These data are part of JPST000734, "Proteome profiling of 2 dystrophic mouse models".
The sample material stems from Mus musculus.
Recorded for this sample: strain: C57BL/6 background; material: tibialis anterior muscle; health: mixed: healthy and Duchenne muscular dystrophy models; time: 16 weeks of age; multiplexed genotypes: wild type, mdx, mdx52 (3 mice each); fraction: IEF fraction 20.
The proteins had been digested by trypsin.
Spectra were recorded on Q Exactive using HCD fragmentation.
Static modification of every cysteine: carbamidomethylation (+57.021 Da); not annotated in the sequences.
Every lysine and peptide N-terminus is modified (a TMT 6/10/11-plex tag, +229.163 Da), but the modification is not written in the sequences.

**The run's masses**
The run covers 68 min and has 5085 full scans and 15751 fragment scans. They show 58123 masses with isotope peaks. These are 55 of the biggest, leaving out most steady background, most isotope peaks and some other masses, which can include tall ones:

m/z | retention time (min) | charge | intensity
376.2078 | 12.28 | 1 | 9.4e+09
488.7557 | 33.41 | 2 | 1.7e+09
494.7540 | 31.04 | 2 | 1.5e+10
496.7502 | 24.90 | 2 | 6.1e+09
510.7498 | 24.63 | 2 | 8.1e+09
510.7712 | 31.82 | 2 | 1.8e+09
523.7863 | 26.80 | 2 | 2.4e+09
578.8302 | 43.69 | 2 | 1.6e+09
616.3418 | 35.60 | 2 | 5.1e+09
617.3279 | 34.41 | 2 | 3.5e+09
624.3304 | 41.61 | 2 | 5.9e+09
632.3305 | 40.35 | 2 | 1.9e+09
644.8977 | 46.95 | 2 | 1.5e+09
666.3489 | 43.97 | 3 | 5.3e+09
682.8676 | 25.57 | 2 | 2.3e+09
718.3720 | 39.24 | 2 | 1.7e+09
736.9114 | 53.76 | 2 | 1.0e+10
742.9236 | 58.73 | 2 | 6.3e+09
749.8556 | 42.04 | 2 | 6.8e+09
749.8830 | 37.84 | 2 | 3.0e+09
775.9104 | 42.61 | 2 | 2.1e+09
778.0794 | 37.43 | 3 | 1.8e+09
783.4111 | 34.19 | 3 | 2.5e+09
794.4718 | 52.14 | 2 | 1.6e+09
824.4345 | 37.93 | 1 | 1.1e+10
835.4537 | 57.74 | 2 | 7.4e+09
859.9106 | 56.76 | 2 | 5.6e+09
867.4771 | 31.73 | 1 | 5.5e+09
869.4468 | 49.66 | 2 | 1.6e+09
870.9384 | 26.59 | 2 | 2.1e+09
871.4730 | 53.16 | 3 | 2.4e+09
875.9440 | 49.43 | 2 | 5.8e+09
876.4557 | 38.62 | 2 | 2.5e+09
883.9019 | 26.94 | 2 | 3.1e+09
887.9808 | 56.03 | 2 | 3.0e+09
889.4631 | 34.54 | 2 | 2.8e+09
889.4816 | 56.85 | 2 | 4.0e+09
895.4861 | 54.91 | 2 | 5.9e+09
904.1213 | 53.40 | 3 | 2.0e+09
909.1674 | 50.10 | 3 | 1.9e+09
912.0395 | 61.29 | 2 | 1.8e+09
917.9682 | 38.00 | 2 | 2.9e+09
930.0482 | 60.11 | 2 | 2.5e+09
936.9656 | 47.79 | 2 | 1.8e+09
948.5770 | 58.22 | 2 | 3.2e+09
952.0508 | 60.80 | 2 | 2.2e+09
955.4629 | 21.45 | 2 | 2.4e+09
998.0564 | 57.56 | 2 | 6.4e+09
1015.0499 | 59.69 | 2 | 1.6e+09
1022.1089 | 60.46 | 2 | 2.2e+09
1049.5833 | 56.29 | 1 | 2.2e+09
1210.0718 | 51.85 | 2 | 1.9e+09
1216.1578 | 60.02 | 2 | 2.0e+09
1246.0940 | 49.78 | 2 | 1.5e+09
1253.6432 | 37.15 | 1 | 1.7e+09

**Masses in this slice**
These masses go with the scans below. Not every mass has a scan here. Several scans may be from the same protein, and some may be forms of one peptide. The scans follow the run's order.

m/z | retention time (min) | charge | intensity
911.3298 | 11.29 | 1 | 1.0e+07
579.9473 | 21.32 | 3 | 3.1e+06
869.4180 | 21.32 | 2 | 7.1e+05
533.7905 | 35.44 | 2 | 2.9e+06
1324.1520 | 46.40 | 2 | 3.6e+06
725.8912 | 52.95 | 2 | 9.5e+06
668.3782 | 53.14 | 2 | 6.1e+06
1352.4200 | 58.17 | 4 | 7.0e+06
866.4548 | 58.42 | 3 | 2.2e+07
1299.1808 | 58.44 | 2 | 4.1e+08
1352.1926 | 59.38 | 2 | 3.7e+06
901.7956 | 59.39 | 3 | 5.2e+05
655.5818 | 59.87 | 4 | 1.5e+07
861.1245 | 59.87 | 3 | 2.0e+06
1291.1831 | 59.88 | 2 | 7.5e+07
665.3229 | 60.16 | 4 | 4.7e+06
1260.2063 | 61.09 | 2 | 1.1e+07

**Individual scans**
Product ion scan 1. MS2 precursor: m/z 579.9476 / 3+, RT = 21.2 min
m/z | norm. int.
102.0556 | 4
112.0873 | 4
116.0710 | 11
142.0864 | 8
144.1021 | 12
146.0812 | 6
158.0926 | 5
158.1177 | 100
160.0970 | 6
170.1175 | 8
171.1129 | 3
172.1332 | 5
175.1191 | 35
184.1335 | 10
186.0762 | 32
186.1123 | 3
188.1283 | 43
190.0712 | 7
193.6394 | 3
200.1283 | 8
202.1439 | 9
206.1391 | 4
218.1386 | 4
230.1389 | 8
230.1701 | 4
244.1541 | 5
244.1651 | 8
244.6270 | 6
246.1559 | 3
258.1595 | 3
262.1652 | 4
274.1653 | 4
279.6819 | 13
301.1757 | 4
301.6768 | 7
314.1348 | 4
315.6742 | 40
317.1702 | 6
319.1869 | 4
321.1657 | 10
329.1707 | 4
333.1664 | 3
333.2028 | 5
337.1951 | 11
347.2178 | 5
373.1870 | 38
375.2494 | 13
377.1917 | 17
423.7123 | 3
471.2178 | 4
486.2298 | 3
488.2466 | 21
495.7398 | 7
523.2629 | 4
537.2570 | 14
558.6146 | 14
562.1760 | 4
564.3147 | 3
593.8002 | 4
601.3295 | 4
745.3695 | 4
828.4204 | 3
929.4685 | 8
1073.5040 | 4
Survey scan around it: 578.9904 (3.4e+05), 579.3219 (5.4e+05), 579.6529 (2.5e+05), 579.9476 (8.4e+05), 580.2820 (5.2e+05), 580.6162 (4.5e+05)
Interpretation: REDDTSGM[Oxidation]LPTDR - firm
Source protein: LIM domain only 7 (Lmo7, A0AAQ4VMW3)
Fragment assignments: 315.6742 [b3++] | 373.1870 [b4++] | 175.1191 [y1] | 488.2466 [y4] | 558.6146 [prec-CH4SO+++] | 929.4685 [y9-CH4SO] | 495.7398 [b7++] | 244.6270 [y4++] | 158.0926 [y1-NH3] | 1073.5040 [b8-CH4SO] | 471.2178 [y4-NH3] | 601.3295 [y5] | 230.1701 [cleaved tag] | 314.1348 [int(PTD)] | 102.0556 [immonium E] | 112.0873 [immonium R-NH3] | 745.3695 [b4] | 258.1595 [b2++] | 193.6394 [b1++] | 828.4204 [y8-CH4SO] | 423.7123 [b5++]

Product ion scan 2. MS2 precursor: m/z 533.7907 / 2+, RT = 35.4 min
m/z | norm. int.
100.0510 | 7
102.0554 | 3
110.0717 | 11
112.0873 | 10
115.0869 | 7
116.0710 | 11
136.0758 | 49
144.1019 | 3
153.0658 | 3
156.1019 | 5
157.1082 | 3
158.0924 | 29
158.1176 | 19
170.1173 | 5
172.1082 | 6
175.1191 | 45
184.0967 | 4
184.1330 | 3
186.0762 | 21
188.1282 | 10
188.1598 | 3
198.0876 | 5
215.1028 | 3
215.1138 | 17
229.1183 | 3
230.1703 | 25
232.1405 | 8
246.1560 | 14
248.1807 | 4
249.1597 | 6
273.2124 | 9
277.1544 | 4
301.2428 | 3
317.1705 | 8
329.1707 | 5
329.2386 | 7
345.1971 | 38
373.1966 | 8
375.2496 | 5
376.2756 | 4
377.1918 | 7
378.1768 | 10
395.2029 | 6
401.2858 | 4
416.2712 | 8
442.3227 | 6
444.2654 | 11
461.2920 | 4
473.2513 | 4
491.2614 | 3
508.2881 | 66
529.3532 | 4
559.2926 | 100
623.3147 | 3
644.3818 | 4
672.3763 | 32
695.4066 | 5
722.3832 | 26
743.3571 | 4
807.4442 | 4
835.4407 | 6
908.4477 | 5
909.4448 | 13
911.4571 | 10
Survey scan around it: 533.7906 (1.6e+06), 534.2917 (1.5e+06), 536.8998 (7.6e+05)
Interpretation: DVDLYGR - firm
Source protein: FHF complex subunit HOOK-interacting protein 1B (Fhip1b, Q3U2I3)
Fragment assignments: 559.2926 [b3] | 508.2881 [y4] | 136.0758 [immonium Y] | 175.1191 [y1] | 345.1971 [b1] | 672.3763 [b4] | 158.0924 [y1-NH3] | 722.3832 [y6] | 230.1703 [cleaved tag] | 215.1138 [y2-NH3] | 444.2654 [b2] | 378.1768 [y3-NH3] | 112.0873 [immonium R-NH3] | 416.2712 [a2] | 232.1405 [y2] | 377.1918 [y3-H2O] | 249.1597 [int(LY-CO)] | 835.4407 [b5] | 395.2029 [y3] | 644.3818 [a4] | 277.1544 [int(LY)] | 807.4442 [a5] | 623.3147 [y5] | 229.1183 [int(DL)] | 157.1082 [y1-H2O] | 491.2614 [y4-NH3] | 215.1028 [int(VD)]

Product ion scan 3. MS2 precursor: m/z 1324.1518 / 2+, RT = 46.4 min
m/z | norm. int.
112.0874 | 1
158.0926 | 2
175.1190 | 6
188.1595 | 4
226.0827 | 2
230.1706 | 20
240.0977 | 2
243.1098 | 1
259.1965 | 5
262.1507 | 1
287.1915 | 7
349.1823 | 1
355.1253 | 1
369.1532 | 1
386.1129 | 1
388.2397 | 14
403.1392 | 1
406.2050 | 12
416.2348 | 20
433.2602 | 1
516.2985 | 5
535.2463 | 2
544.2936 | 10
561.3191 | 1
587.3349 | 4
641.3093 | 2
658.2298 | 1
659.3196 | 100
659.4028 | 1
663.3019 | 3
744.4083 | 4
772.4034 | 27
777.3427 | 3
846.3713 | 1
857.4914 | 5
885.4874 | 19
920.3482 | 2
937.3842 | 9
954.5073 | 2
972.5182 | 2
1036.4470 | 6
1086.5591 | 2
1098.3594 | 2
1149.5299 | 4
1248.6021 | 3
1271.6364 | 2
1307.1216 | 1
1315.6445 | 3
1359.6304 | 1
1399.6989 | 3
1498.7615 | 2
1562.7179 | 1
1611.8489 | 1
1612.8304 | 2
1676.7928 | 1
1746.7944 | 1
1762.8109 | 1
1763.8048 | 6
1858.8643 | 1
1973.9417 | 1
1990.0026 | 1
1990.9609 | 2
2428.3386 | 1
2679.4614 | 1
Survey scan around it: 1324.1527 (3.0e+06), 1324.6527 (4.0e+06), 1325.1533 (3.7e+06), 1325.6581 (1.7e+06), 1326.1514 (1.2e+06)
Interpretation: GEQDLISNGQQVLVCNQEGSSR - firm
Source protein: ATP-dependent (S)-NAD(P)H-hydrate dehydratase (Naxd, Q9CZ42)
Fragment assignments: 659.3196 [b4] | 772.4034 [b5] | 230.1706 [cleaved tag] | 416.2348 [b2] | 885.4874 [b6] | 388.2397 [a2] | 406.2050 [y4] | 544.2936 [b3] | 937.3842 [y8] | 287.1915 [b1] | 175.1190 [y1] | 1036.4470 [y9] | 516.2985 [a3] | 857.4914 [a6] | 259.1965 [a1] | 744.4083 [a5] | 1149.5299 [y10] | 1315.6445 [prec-NH3++] | 1248.6021 [y11] | 777.3427 [y7] | 1399.6989 [b11] | 663.3019 [y6] | 972.5182 [b7] | 158.0926 [y1-NH3] | 1086.5591 [b8] | 535.2463 [y5] | 1498.7615 [b12] | 954.5073 [b7-H2O] | 641.3093 [b4-H2O] | 920.3482 [y8-NH3] | 1271.6364 [b10] | 262.1507 [y2] | 1762.8109 [y16] | 1611.8489 [b13] | 1858.8643 [y17-NH3] | 403.1392 [int(CNQ)] | 1359.6304 [y12-NH3] | 349.1823 [y3] | 243.1098 [int(NQ)] | 112.0874 [immonium R-NH3]

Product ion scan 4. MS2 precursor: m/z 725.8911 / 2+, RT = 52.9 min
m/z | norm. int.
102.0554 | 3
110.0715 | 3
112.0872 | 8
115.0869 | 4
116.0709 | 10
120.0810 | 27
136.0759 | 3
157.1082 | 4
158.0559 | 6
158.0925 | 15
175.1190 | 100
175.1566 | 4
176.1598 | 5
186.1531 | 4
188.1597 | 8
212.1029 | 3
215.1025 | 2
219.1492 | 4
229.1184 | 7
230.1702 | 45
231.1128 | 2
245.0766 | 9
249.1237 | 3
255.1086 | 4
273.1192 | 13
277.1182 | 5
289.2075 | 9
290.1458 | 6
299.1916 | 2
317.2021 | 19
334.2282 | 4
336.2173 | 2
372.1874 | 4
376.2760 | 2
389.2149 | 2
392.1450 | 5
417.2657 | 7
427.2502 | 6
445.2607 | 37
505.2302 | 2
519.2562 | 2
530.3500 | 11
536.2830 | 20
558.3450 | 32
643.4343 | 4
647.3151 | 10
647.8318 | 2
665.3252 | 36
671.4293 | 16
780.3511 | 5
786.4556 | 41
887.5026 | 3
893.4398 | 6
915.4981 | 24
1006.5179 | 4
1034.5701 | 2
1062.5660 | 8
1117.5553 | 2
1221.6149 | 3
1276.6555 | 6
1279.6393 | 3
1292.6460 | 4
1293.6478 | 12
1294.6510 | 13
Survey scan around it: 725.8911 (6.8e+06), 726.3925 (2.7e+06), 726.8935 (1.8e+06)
Interpretation: SQLIDEFVDR - firm
Source protein: Cohesin subunit SA-1 (Stag1, Q9D3E6)
Fragment assignments: 175.1190 [y1] | 230.1702 [cleaved tag] | 786.4556 [b5] | 445.2607 [b2] | 665.3252 [y5] | 558.3450 [b3] | 120.0810 [immonium F] | 915.4981 [b6] | 536.2830 [y4] | 317.2021 [b1] | 671.4293 [b4] | 158.0925 [y1-NH3] | 273.1192 [y2-NH3] | 530.3500 [a3] | 647.3151 [y5-H2O] | 289.2075 [a1] | 245.0766 [int(DE)] | 112.0872 [immonium R-NH3] | 1062.5660 [b7] | 417.2657 [a2] | 229.1184 [int(ID)] | 1276.6555 [b9] | 427.2502 [b2-H2O] | 893.4398 [y7] | 290.1458 [y2] | 277.1182 [int(EF)] | 392.1450 [int(DEF)] | 780.3511 [y6] | 372.1874 [y3-NH3] | 1006.5179 [y8] | 643.4343 [a4] | 157.1082 [y1-H2O] | 887.5026 [a6] | 102.0554 [immonium E] | 249.1237 [int(EF-CO)] | 215.1025 [int(VD)] | 1034.5701 [a7] | 1117.5553 [y9-NH3] | 389.2149 [y3] | 519.2562 [y4-NH3] | 505.2302 [int(IDEF)]

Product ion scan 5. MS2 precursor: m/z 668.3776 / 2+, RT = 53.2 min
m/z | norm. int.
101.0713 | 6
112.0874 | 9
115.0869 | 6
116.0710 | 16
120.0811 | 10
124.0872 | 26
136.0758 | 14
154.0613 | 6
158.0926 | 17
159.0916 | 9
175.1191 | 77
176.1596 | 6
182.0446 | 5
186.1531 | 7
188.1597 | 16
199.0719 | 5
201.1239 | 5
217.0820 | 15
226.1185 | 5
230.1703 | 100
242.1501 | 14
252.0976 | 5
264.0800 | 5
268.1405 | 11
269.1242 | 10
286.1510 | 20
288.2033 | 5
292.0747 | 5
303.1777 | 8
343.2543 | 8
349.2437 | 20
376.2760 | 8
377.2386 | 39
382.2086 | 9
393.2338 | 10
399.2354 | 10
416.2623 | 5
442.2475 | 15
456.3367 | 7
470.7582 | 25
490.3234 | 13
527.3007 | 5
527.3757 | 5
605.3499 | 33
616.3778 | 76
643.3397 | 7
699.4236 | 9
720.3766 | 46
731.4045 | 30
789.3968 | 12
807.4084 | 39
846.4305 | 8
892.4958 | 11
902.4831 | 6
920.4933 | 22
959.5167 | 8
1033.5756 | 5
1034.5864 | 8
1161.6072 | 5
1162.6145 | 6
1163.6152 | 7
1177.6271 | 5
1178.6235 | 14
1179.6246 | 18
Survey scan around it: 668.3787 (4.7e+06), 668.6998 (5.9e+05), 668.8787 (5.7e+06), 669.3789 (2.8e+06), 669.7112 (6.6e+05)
Interpretation: FLDDSILQR - firm
Source protein: Sacsin (Sacs, Q9JLC8)
Fragment assignments: 230.1703 [cleaved tag] | 175.1191 [y1] | 616.3778 [y5] | 720.3766 [b4] | 377.2386 [b1] | 807.4084 [b5] | 605.3499 [b3] | 731.4045 [y6] | 920.4933 [b6] | 349.2437 [a1] | 286.1510 [y2-NH3] | 158.0926 [y1-NH3] | 242.1501 [int(LQ)] | 490.3234 [b2] | 789.3968 [b5-H2O] | 892.4958 [a6] | 399.2354 [y3-NH3] | 120.0811 [immonium F] | 112.0874 [immonium R-NH3] | 846.4305 [y7] | 303.1777 [y2] | 959.5167 [y8] | 101.0713 [immonium Q] | 902.4831 [b6-H2O] | 1033.5756 [b7] | 416.2623 [y3] | 201.1239 [int(SI)]

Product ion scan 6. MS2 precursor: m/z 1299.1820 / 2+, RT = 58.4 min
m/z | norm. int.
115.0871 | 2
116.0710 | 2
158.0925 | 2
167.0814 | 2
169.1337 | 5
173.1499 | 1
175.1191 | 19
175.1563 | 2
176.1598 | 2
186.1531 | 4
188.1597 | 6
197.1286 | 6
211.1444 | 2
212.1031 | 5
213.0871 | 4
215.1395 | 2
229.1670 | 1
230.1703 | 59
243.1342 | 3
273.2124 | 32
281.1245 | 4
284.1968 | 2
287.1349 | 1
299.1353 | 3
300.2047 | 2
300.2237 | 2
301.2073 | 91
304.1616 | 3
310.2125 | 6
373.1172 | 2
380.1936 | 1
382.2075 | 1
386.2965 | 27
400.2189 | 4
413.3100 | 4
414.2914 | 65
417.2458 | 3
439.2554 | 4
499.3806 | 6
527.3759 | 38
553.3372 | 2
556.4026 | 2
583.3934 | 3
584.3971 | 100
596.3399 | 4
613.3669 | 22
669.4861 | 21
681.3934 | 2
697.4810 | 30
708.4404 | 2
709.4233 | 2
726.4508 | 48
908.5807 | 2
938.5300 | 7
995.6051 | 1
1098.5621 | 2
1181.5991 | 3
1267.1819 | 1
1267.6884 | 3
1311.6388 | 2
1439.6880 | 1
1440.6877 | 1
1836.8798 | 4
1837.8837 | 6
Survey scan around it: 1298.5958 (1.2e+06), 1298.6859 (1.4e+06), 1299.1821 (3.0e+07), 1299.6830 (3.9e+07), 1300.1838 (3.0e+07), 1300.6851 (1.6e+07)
Interpretation: AILGLPNSVEEM[Oxidation]CPDIPVLER - firm
Source protein: Ryanodine receptor 1 (Ryr1, E9PZQ0)
Fragment assignments: 584.3971 [b4] | 301.2073 [b1] | 414.2914 [b2] | 230.1703 [cleaved tag] | 726.4508 [y6] | 527.3759 [b3] | 273.2124 [a1] | 697.4810 [b5] | 386.2965 [a2] | 613.3669 [y5] | 669.4861 [a5] | 175.1191 [y1] | 938.5300 [y8] | 197.1286 [int(PV)] | 310.2125 [int(IPV)] | 1837.8837 [y16-CH4SO 13C] | 499.3806 [a3] | 169.1337 [int(PV-CO)] | 212.1031 [int(PN)] | 596.3399 [y5-NH3] | 1836.8798 [y16-CH4SO] | 400.2189 [y3-NH3] | 213.0871 [int(PD)] | 439.2554 [int(PVLE)] | 281.1245 [int(PNS-H2O)] | 299.1353 [int(PNS)] | 243.1342 [int(LE)] | 1181.5991 [y10-CH4SO] | 1267.6884 [prec-CH4SO++ 13C] | 417.2458 [y3] | 304.1616 [y2] | 373.1172 [int(CPD)] | 211.1444 [int(LP)] | 709.4233 [y6-NH3] | 1098.5621 [y9] | 158.0925 [y1-NH3] | 708.4404 [y6-H2O] | 556.4026 [a4] | 215.1395 [int(LE-CO)] | 908.5807 [b7] | 284.1968 [int(ILG)] | 995.6051 [b8] | 1440.6877 [y12-CH4SO 13C] | 1267.1819 [prec-CH4SO++] | 1439.6880 [y12-CH4SO] | 382.2075 [int(GLPN)] | 287.1349 [y2-NH3]

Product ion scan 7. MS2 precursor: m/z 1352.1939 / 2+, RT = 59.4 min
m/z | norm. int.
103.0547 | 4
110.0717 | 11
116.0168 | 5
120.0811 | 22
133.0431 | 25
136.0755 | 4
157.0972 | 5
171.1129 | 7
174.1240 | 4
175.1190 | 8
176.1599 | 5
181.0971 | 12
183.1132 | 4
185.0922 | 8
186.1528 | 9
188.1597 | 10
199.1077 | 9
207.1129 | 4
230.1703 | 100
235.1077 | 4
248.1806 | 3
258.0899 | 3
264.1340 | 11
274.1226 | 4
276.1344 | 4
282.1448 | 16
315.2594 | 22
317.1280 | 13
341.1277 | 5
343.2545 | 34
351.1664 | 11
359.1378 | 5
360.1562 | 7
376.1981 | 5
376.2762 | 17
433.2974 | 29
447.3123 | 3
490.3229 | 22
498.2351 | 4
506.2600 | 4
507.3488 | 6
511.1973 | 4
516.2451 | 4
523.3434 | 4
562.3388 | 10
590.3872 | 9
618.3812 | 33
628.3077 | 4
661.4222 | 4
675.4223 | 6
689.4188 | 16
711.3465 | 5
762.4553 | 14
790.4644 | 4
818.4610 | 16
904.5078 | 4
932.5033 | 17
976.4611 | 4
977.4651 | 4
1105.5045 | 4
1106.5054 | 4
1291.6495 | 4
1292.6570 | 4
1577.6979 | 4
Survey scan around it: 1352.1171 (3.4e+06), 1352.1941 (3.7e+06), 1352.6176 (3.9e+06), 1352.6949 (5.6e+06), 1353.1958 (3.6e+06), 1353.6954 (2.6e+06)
Interpretation: IFQAENPFDFM[Oxidation]ENISLEGK - firm
Source protein: Ribonucleoside-diphosphate reductase subunit M2 B (Rrm2b, Q6PEE3)
Fragment assignments: 230.1703 [cleaved tag] | 343.2545 [b1] | 618.3812 [b3] | 433.2974 [y2] | 315.2594 [a1] | 490.3229 [b2] | 120.0811 [immonium F] | 932.5033 [b6] | 376.2762 [y1] | 689.4188 [b4] | 818.4610 [b5] | 762.4553 [y5] | 562.3388 [y3] | 590.3872 [a3] | 360.1562 [int(PFD)] | 675.4223 [y4] | 661.4222 [a4] | 1292.6570 [b9 13C] | 790.4644 [a5] | 904.5078 [a6] | 1291.6495 [b9] | 276.1344 [int(FQ)]

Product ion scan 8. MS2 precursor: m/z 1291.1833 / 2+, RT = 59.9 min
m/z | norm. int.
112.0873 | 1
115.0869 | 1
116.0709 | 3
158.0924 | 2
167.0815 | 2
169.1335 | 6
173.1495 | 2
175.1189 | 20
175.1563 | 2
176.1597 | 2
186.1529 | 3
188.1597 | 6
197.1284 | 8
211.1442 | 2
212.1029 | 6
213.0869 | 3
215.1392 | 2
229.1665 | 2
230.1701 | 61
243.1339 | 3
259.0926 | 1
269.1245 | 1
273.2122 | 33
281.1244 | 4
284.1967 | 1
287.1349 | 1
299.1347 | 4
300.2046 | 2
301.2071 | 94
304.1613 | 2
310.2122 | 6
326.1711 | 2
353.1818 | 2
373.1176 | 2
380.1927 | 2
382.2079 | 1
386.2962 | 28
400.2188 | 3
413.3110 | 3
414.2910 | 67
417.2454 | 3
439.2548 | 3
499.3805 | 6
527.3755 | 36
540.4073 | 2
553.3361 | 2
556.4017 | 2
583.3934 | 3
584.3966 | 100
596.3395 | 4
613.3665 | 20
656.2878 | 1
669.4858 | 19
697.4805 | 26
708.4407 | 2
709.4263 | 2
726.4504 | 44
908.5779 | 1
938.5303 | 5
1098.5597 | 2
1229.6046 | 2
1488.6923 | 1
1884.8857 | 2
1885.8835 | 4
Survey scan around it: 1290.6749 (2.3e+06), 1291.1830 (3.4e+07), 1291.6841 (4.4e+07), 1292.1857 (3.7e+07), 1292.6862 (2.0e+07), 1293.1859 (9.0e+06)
Relative to scan 6, this peptide measures about 16.00 Da lighter. Recurring here: that scan's b7, y1, y2, y3, y5, y6, y8 and y9.
Interpretation: AILGLPNSVEEMCPDIPVLER - firm
Source protein: Ryanodine receptor 1 (Ryr1, E9PZQ0)
Fragment assignments: 584.3966 [b4] | 301.2071 [b1] | 414.2910 [b2] | 230.1701 [cleaved tag] | 726.4504 [y6] | 527.3755 [b3] | 273.2122 [a1] | 386.2962 [a2] | 697.4805 [b5] | 175.1189 [y1] | 613.3665 [y5] | 669.4858 [a5] | 197.1284 [int(PV)] | 169.1335 [int(PV-CO)] | 499.3805 [a3] | 212.1029 [int(PN)] | 310.2122 [int(IPV)] | 938.5303 [y8] | 1885.8835 [y16 13C] | 299.1347 [int(PNS)] | 596.3395 [y5-NH3] | 281.1244 [int(PNS-H2O)] | 213.0869 [int(PD)] | 243.1339 [int(LE)] | 439.2548 [int(PVLE)] | 400.2188 [y3-NH3] | 417.2454 [y3] | 1884.8857 [y16] | 373.1176 [int(CPD)] | 158.0924 [y1-NH3] | 709.4263 [y6-NH3] | 304.1613 [y2] | 1229.6046 [y10] | 211.1442 [int(LP)] | 215.1392 [int(LE-CO)] | 326.1711 [int(PDI)] | 1098.5597 [y9] | 708.4407 [y6-H2O] | 556.4017 [a4] | 112.0873 [immonium R-NH3] | 284.1967 [int(ILG)] | 287.1349 [y2-NH3] | 259.0926 [int(EE)] | 382.2079 [int(GLPN)] | 656.2878 [int(PNSVEE)] | 908.5779 [b7]

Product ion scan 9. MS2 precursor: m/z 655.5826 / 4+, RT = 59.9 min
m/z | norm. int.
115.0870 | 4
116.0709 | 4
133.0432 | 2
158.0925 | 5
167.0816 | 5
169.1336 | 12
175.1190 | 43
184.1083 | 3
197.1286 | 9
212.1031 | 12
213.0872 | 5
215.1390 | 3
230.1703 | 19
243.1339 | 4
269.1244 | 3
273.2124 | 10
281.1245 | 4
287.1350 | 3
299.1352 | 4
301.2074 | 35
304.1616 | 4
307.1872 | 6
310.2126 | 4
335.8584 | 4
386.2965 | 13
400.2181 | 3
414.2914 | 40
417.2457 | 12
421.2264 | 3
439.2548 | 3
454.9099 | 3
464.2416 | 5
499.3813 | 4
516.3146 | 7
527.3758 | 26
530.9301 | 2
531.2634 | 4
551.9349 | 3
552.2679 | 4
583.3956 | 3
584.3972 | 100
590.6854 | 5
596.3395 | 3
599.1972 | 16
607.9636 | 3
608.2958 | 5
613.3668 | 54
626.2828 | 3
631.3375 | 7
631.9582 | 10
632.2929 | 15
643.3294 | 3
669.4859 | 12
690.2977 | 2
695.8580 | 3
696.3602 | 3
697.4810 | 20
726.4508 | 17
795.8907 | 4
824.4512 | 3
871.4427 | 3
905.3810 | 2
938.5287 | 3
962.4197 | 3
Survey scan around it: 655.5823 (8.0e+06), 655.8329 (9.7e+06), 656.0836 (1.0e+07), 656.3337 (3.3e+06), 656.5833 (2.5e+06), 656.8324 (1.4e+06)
Relative to scan 8, the neutral mass is about 37.95 Da heavier. Recurring here: that scan's b4, b5, y1, y2, y3, y5, y6 and y8.
Interpretation: AILGLPNSVEEMCPDIPVLER plus a calcium ion in place of two protons (+37.947 Da), site not determined - good
Source protein: Ryanodine receptor 1 (Ryr1, E9PZQ0)
Fragment assignments: 584.3972 [b4] | 613.3668 [y5] | 175.1190 [y1] | 414.2914 [b2] | 301.2074 [b1] | 527.3758 [b3] | 697.4810 [b5] | 230.1703 [cleaved tag] | 726.4508 [y6] | 386.2965 [a2] | 169.1336 [int(PV-CO)] | 669.4859 [a5] | 212.1031 [int(PN)] | 417.2457 [y3] | 273.2124 [a1] | 197.1286 [int(PV)] | 516.3146 [y4] | 307.1872 [y5++] | 158.0925 [y1-NH3] | 213.0872 [int(PD)] | 243.1339 [int(LE)] | 299.1352 [int(PNS)] | 310.2126 [int(IPV)] | 304.1616 [y2] | 281.1245 [int(PNS-H2O)] | 499.3813 [a3] | 824.4512 [y7-NH3] | 938.5287 [y8] | 439.2548 [int(PVLE)] | 400.2181 [y3-NH3] | 596.3395 [y5-NH3] | 184.1083 [int(PN-CO)] | 215.1390 [int(LE-CO)] | 287.1350 [y2-NH3] | 133.0432 [immonium C(cam)]

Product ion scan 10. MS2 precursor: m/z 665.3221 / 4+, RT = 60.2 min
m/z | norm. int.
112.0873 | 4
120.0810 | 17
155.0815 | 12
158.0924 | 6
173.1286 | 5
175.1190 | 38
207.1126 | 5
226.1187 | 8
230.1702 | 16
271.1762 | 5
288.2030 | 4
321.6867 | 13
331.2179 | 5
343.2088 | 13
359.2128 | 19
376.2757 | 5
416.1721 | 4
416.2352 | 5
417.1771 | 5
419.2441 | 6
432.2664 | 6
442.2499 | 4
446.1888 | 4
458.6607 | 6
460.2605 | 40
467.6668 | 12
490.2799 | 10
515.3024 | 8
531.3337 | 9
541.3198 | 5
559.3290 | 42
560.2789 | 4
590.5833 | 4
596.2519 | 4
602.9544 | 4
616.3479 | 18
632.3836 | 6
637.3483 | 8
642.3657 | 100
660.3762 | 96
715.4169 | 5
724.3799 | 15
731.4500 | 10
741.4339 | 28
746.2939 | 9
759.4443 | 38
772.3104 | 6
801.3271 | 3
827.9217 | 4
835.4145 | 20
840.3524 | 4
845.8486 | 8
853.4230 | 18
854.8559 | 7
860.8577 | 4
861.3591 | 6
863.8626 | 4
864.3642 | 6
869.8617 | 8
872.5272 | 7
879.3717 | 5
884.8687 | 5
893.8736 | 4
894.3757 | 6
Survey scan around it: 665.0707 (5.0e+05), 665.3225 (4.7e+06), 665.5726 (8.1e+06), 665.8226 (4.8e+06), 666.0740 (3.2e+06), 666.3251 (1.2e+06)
Interpretation: ETVTVLPGASFFSSDESFAMIR with a calcium ion in place of two protons (+37.947 Da); the site is not settled - good
Source protein: Succinyl-CoA:3-ketoacid coenzyme A transferase 1, mitochondrial (Oxct1, Q9D0K2)
Fragment assignments: 642.3657 [b4-H2O] | 660.3762 [b4] | 559.3290 [b3] | 460.2605 [b2] | 175.1190 [y1] | 759.4443 [b5] | 741.4339 [b5-H2O] | 835.4145 [y7-H2O] | 359.2128 [b1] | 853.4230 [y7] | 120.0810 [immonium F] | 230.1702 [cleaved tag] | 724.3799 [y6] | 155.0815 [int(PG)] | 490.2799 [y4] | 731.4500 [a5] | 531.3337 [a3] | 226.1187 [int(PGA)] | 637.3483 [y5] | 872.5272 [b6] | 894.3757 [y16++ 13C] | 772.3104 [y13-H2O++] | 419.2441 [y3] | 632.3836 [a4] | 432.2664 [a2] | 158.0924 [y1-NH3] | 271.1762 [y2-NH3] | 541.3198 [b3-H2O] | 331.2179 [a1] | 884.8687 [y16-H2O++] | 893.8736 [y16++] | 442.2499 [b2-H2O] | 288.2030 [y2] | 112.0873 [immonium R-NH3]

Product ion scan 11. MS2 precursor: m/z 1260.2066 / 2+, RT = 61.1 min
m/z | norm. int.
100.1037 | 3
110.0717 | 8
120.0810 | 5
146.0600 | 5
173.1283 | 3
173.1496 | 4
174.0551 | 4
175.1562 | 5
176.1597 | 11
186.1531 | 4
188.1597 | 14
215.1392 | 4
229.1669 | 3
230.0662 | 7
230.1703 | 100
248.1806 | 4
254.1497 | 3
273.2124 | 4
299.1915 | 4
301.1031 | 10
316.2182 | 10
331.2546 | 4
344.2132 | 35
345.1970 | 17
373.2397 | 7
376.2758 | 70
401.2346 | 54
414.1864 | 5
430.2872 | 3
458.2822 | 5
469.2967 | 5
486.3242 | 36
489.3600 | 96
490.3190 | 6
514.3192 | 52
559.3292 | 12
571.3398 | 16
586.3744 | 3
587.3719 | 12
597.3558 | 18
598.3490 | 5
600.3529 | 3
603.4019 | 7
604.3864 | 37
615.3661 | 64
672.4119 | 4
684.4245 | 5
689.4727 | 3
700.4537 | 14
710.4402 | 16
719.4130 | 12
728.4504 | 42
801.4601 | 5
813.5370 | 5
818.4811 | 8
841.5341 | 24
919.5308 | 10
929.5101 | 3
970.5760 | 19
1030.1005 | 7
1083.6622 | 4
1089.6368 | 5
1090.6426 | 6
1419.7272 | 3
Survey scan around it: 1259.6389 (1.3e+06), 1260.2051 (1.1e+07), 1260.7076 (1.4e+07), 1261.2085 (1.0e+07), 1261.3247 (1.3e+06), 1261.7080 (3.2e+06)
Interpretation: NGLTLIELW[Dioxidation]EGLTVDDIK - good
Source protein: Succinyl-CoA:3-ketoacid coenzyme A transferase 1, mitochondrial (Oxct1, Q9D0K2)
Fragment assignments: 230.1703 [cleaved tag] | 489.3600 [y2] | 376.2758 [y1] | 615.3661 [b4] | 401.2346 [b2] | 514.3192 [b3] | 728.4504 [b5] | 604.3864 [y3] | 486.3242 [a3] | 344.2132 [b1] | 841.5341 [b6] | 970.5760 [b7] | 597.3558 [b4-H2O] | 710.4402 [b5-H2O] | 700.4537 [a5] | 587.3719 [a4] | 719.4130 [y4] | 919.5308 [y6] | 316.2182 [a1] | 818.4811 [y5] | 373.2397 [a2] | 1090.6426 [y8 13C] | 801.4601 [y5-NH3] | 1089.6368 [y8] | 813.5370 [a6] | 1083.6622 [b8] | 215.1392 [int(LT)] | 1419.7272 [y10-NH3] | 586.3744 [y3-H2O]

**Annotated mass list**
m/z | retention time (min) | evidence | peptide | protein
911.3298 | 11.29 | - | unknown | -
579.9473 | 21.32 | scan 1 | REDDTSGM[Oxidation]LPTDR | Lmo7
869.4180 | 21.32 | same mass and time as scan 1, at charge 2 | REDDTSGM[Oxidation]LPTDR | Lmo7
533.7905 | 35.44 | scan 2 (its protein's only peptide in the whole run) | DVDLYGR | Fhip1b (rests on one peptide)
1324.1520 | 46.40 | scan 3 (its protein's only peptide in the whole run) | GEQDLISNGQQVLVCNQEGSSR | Naxd (rests on one peptide)
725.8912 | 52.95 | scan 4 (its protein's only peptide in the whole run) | SQLIDEFVDR | Stag1 (rests on one peptide)
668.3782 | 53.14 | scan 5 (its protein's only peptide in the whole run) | FLDDSILQR | Sacs (rests on one peptide)
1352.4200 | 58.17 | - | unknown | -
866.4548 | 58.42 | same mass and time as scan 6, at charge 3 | AILGLPNSVEEM[Oxidation]CPDIPVLER | Ryr1
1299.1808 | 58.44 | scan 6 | AILGLPNSVEEM[Oxidation]CPDIPVLER | Ryr1
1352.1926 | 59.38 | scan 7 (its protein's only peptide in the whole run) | IFQAENPFDFM[Oxidation]ENISLEGK | Rrm2b (rests on one peptide)
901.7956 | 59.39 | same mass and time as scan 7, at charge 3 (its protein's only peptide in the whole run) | IFQAENPFDFM[Oxidation]ENISLEGK | Rrm2b (rests on one peptide)
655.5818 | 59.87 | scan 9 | AILGLPNSVEEMCPDIPVLER and a calcium ion in place of two protons (+37.947 Da), position not fixed by the fragments | Ryr1
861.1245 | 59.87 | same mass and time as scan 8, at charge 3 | AILGLPNSVEEMCPDIPVLER | Ryr1
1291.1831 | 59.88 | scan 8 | AILGLPNSVEEMCPDIPVLER | Ryr1
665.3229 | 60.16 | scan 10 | ETVTVLPGASFFSSDESFAMIR plus a calcium ion in place of two protons (+37.947 Da), site not determined | Oxct1
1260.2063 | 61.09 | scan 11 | NGLTLIELW[Dioxidation]EGLTVDDIK | Oxct1

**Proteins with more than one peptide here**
- Scans 10 and 11: 2 peptides of Succinyl-CoA:3-ketoacid coenzyme A transferase 1, mitochondrial (Oxct1, Q9D0K2). These scans cover residues 369-390 and 482-499 of its 520 residues.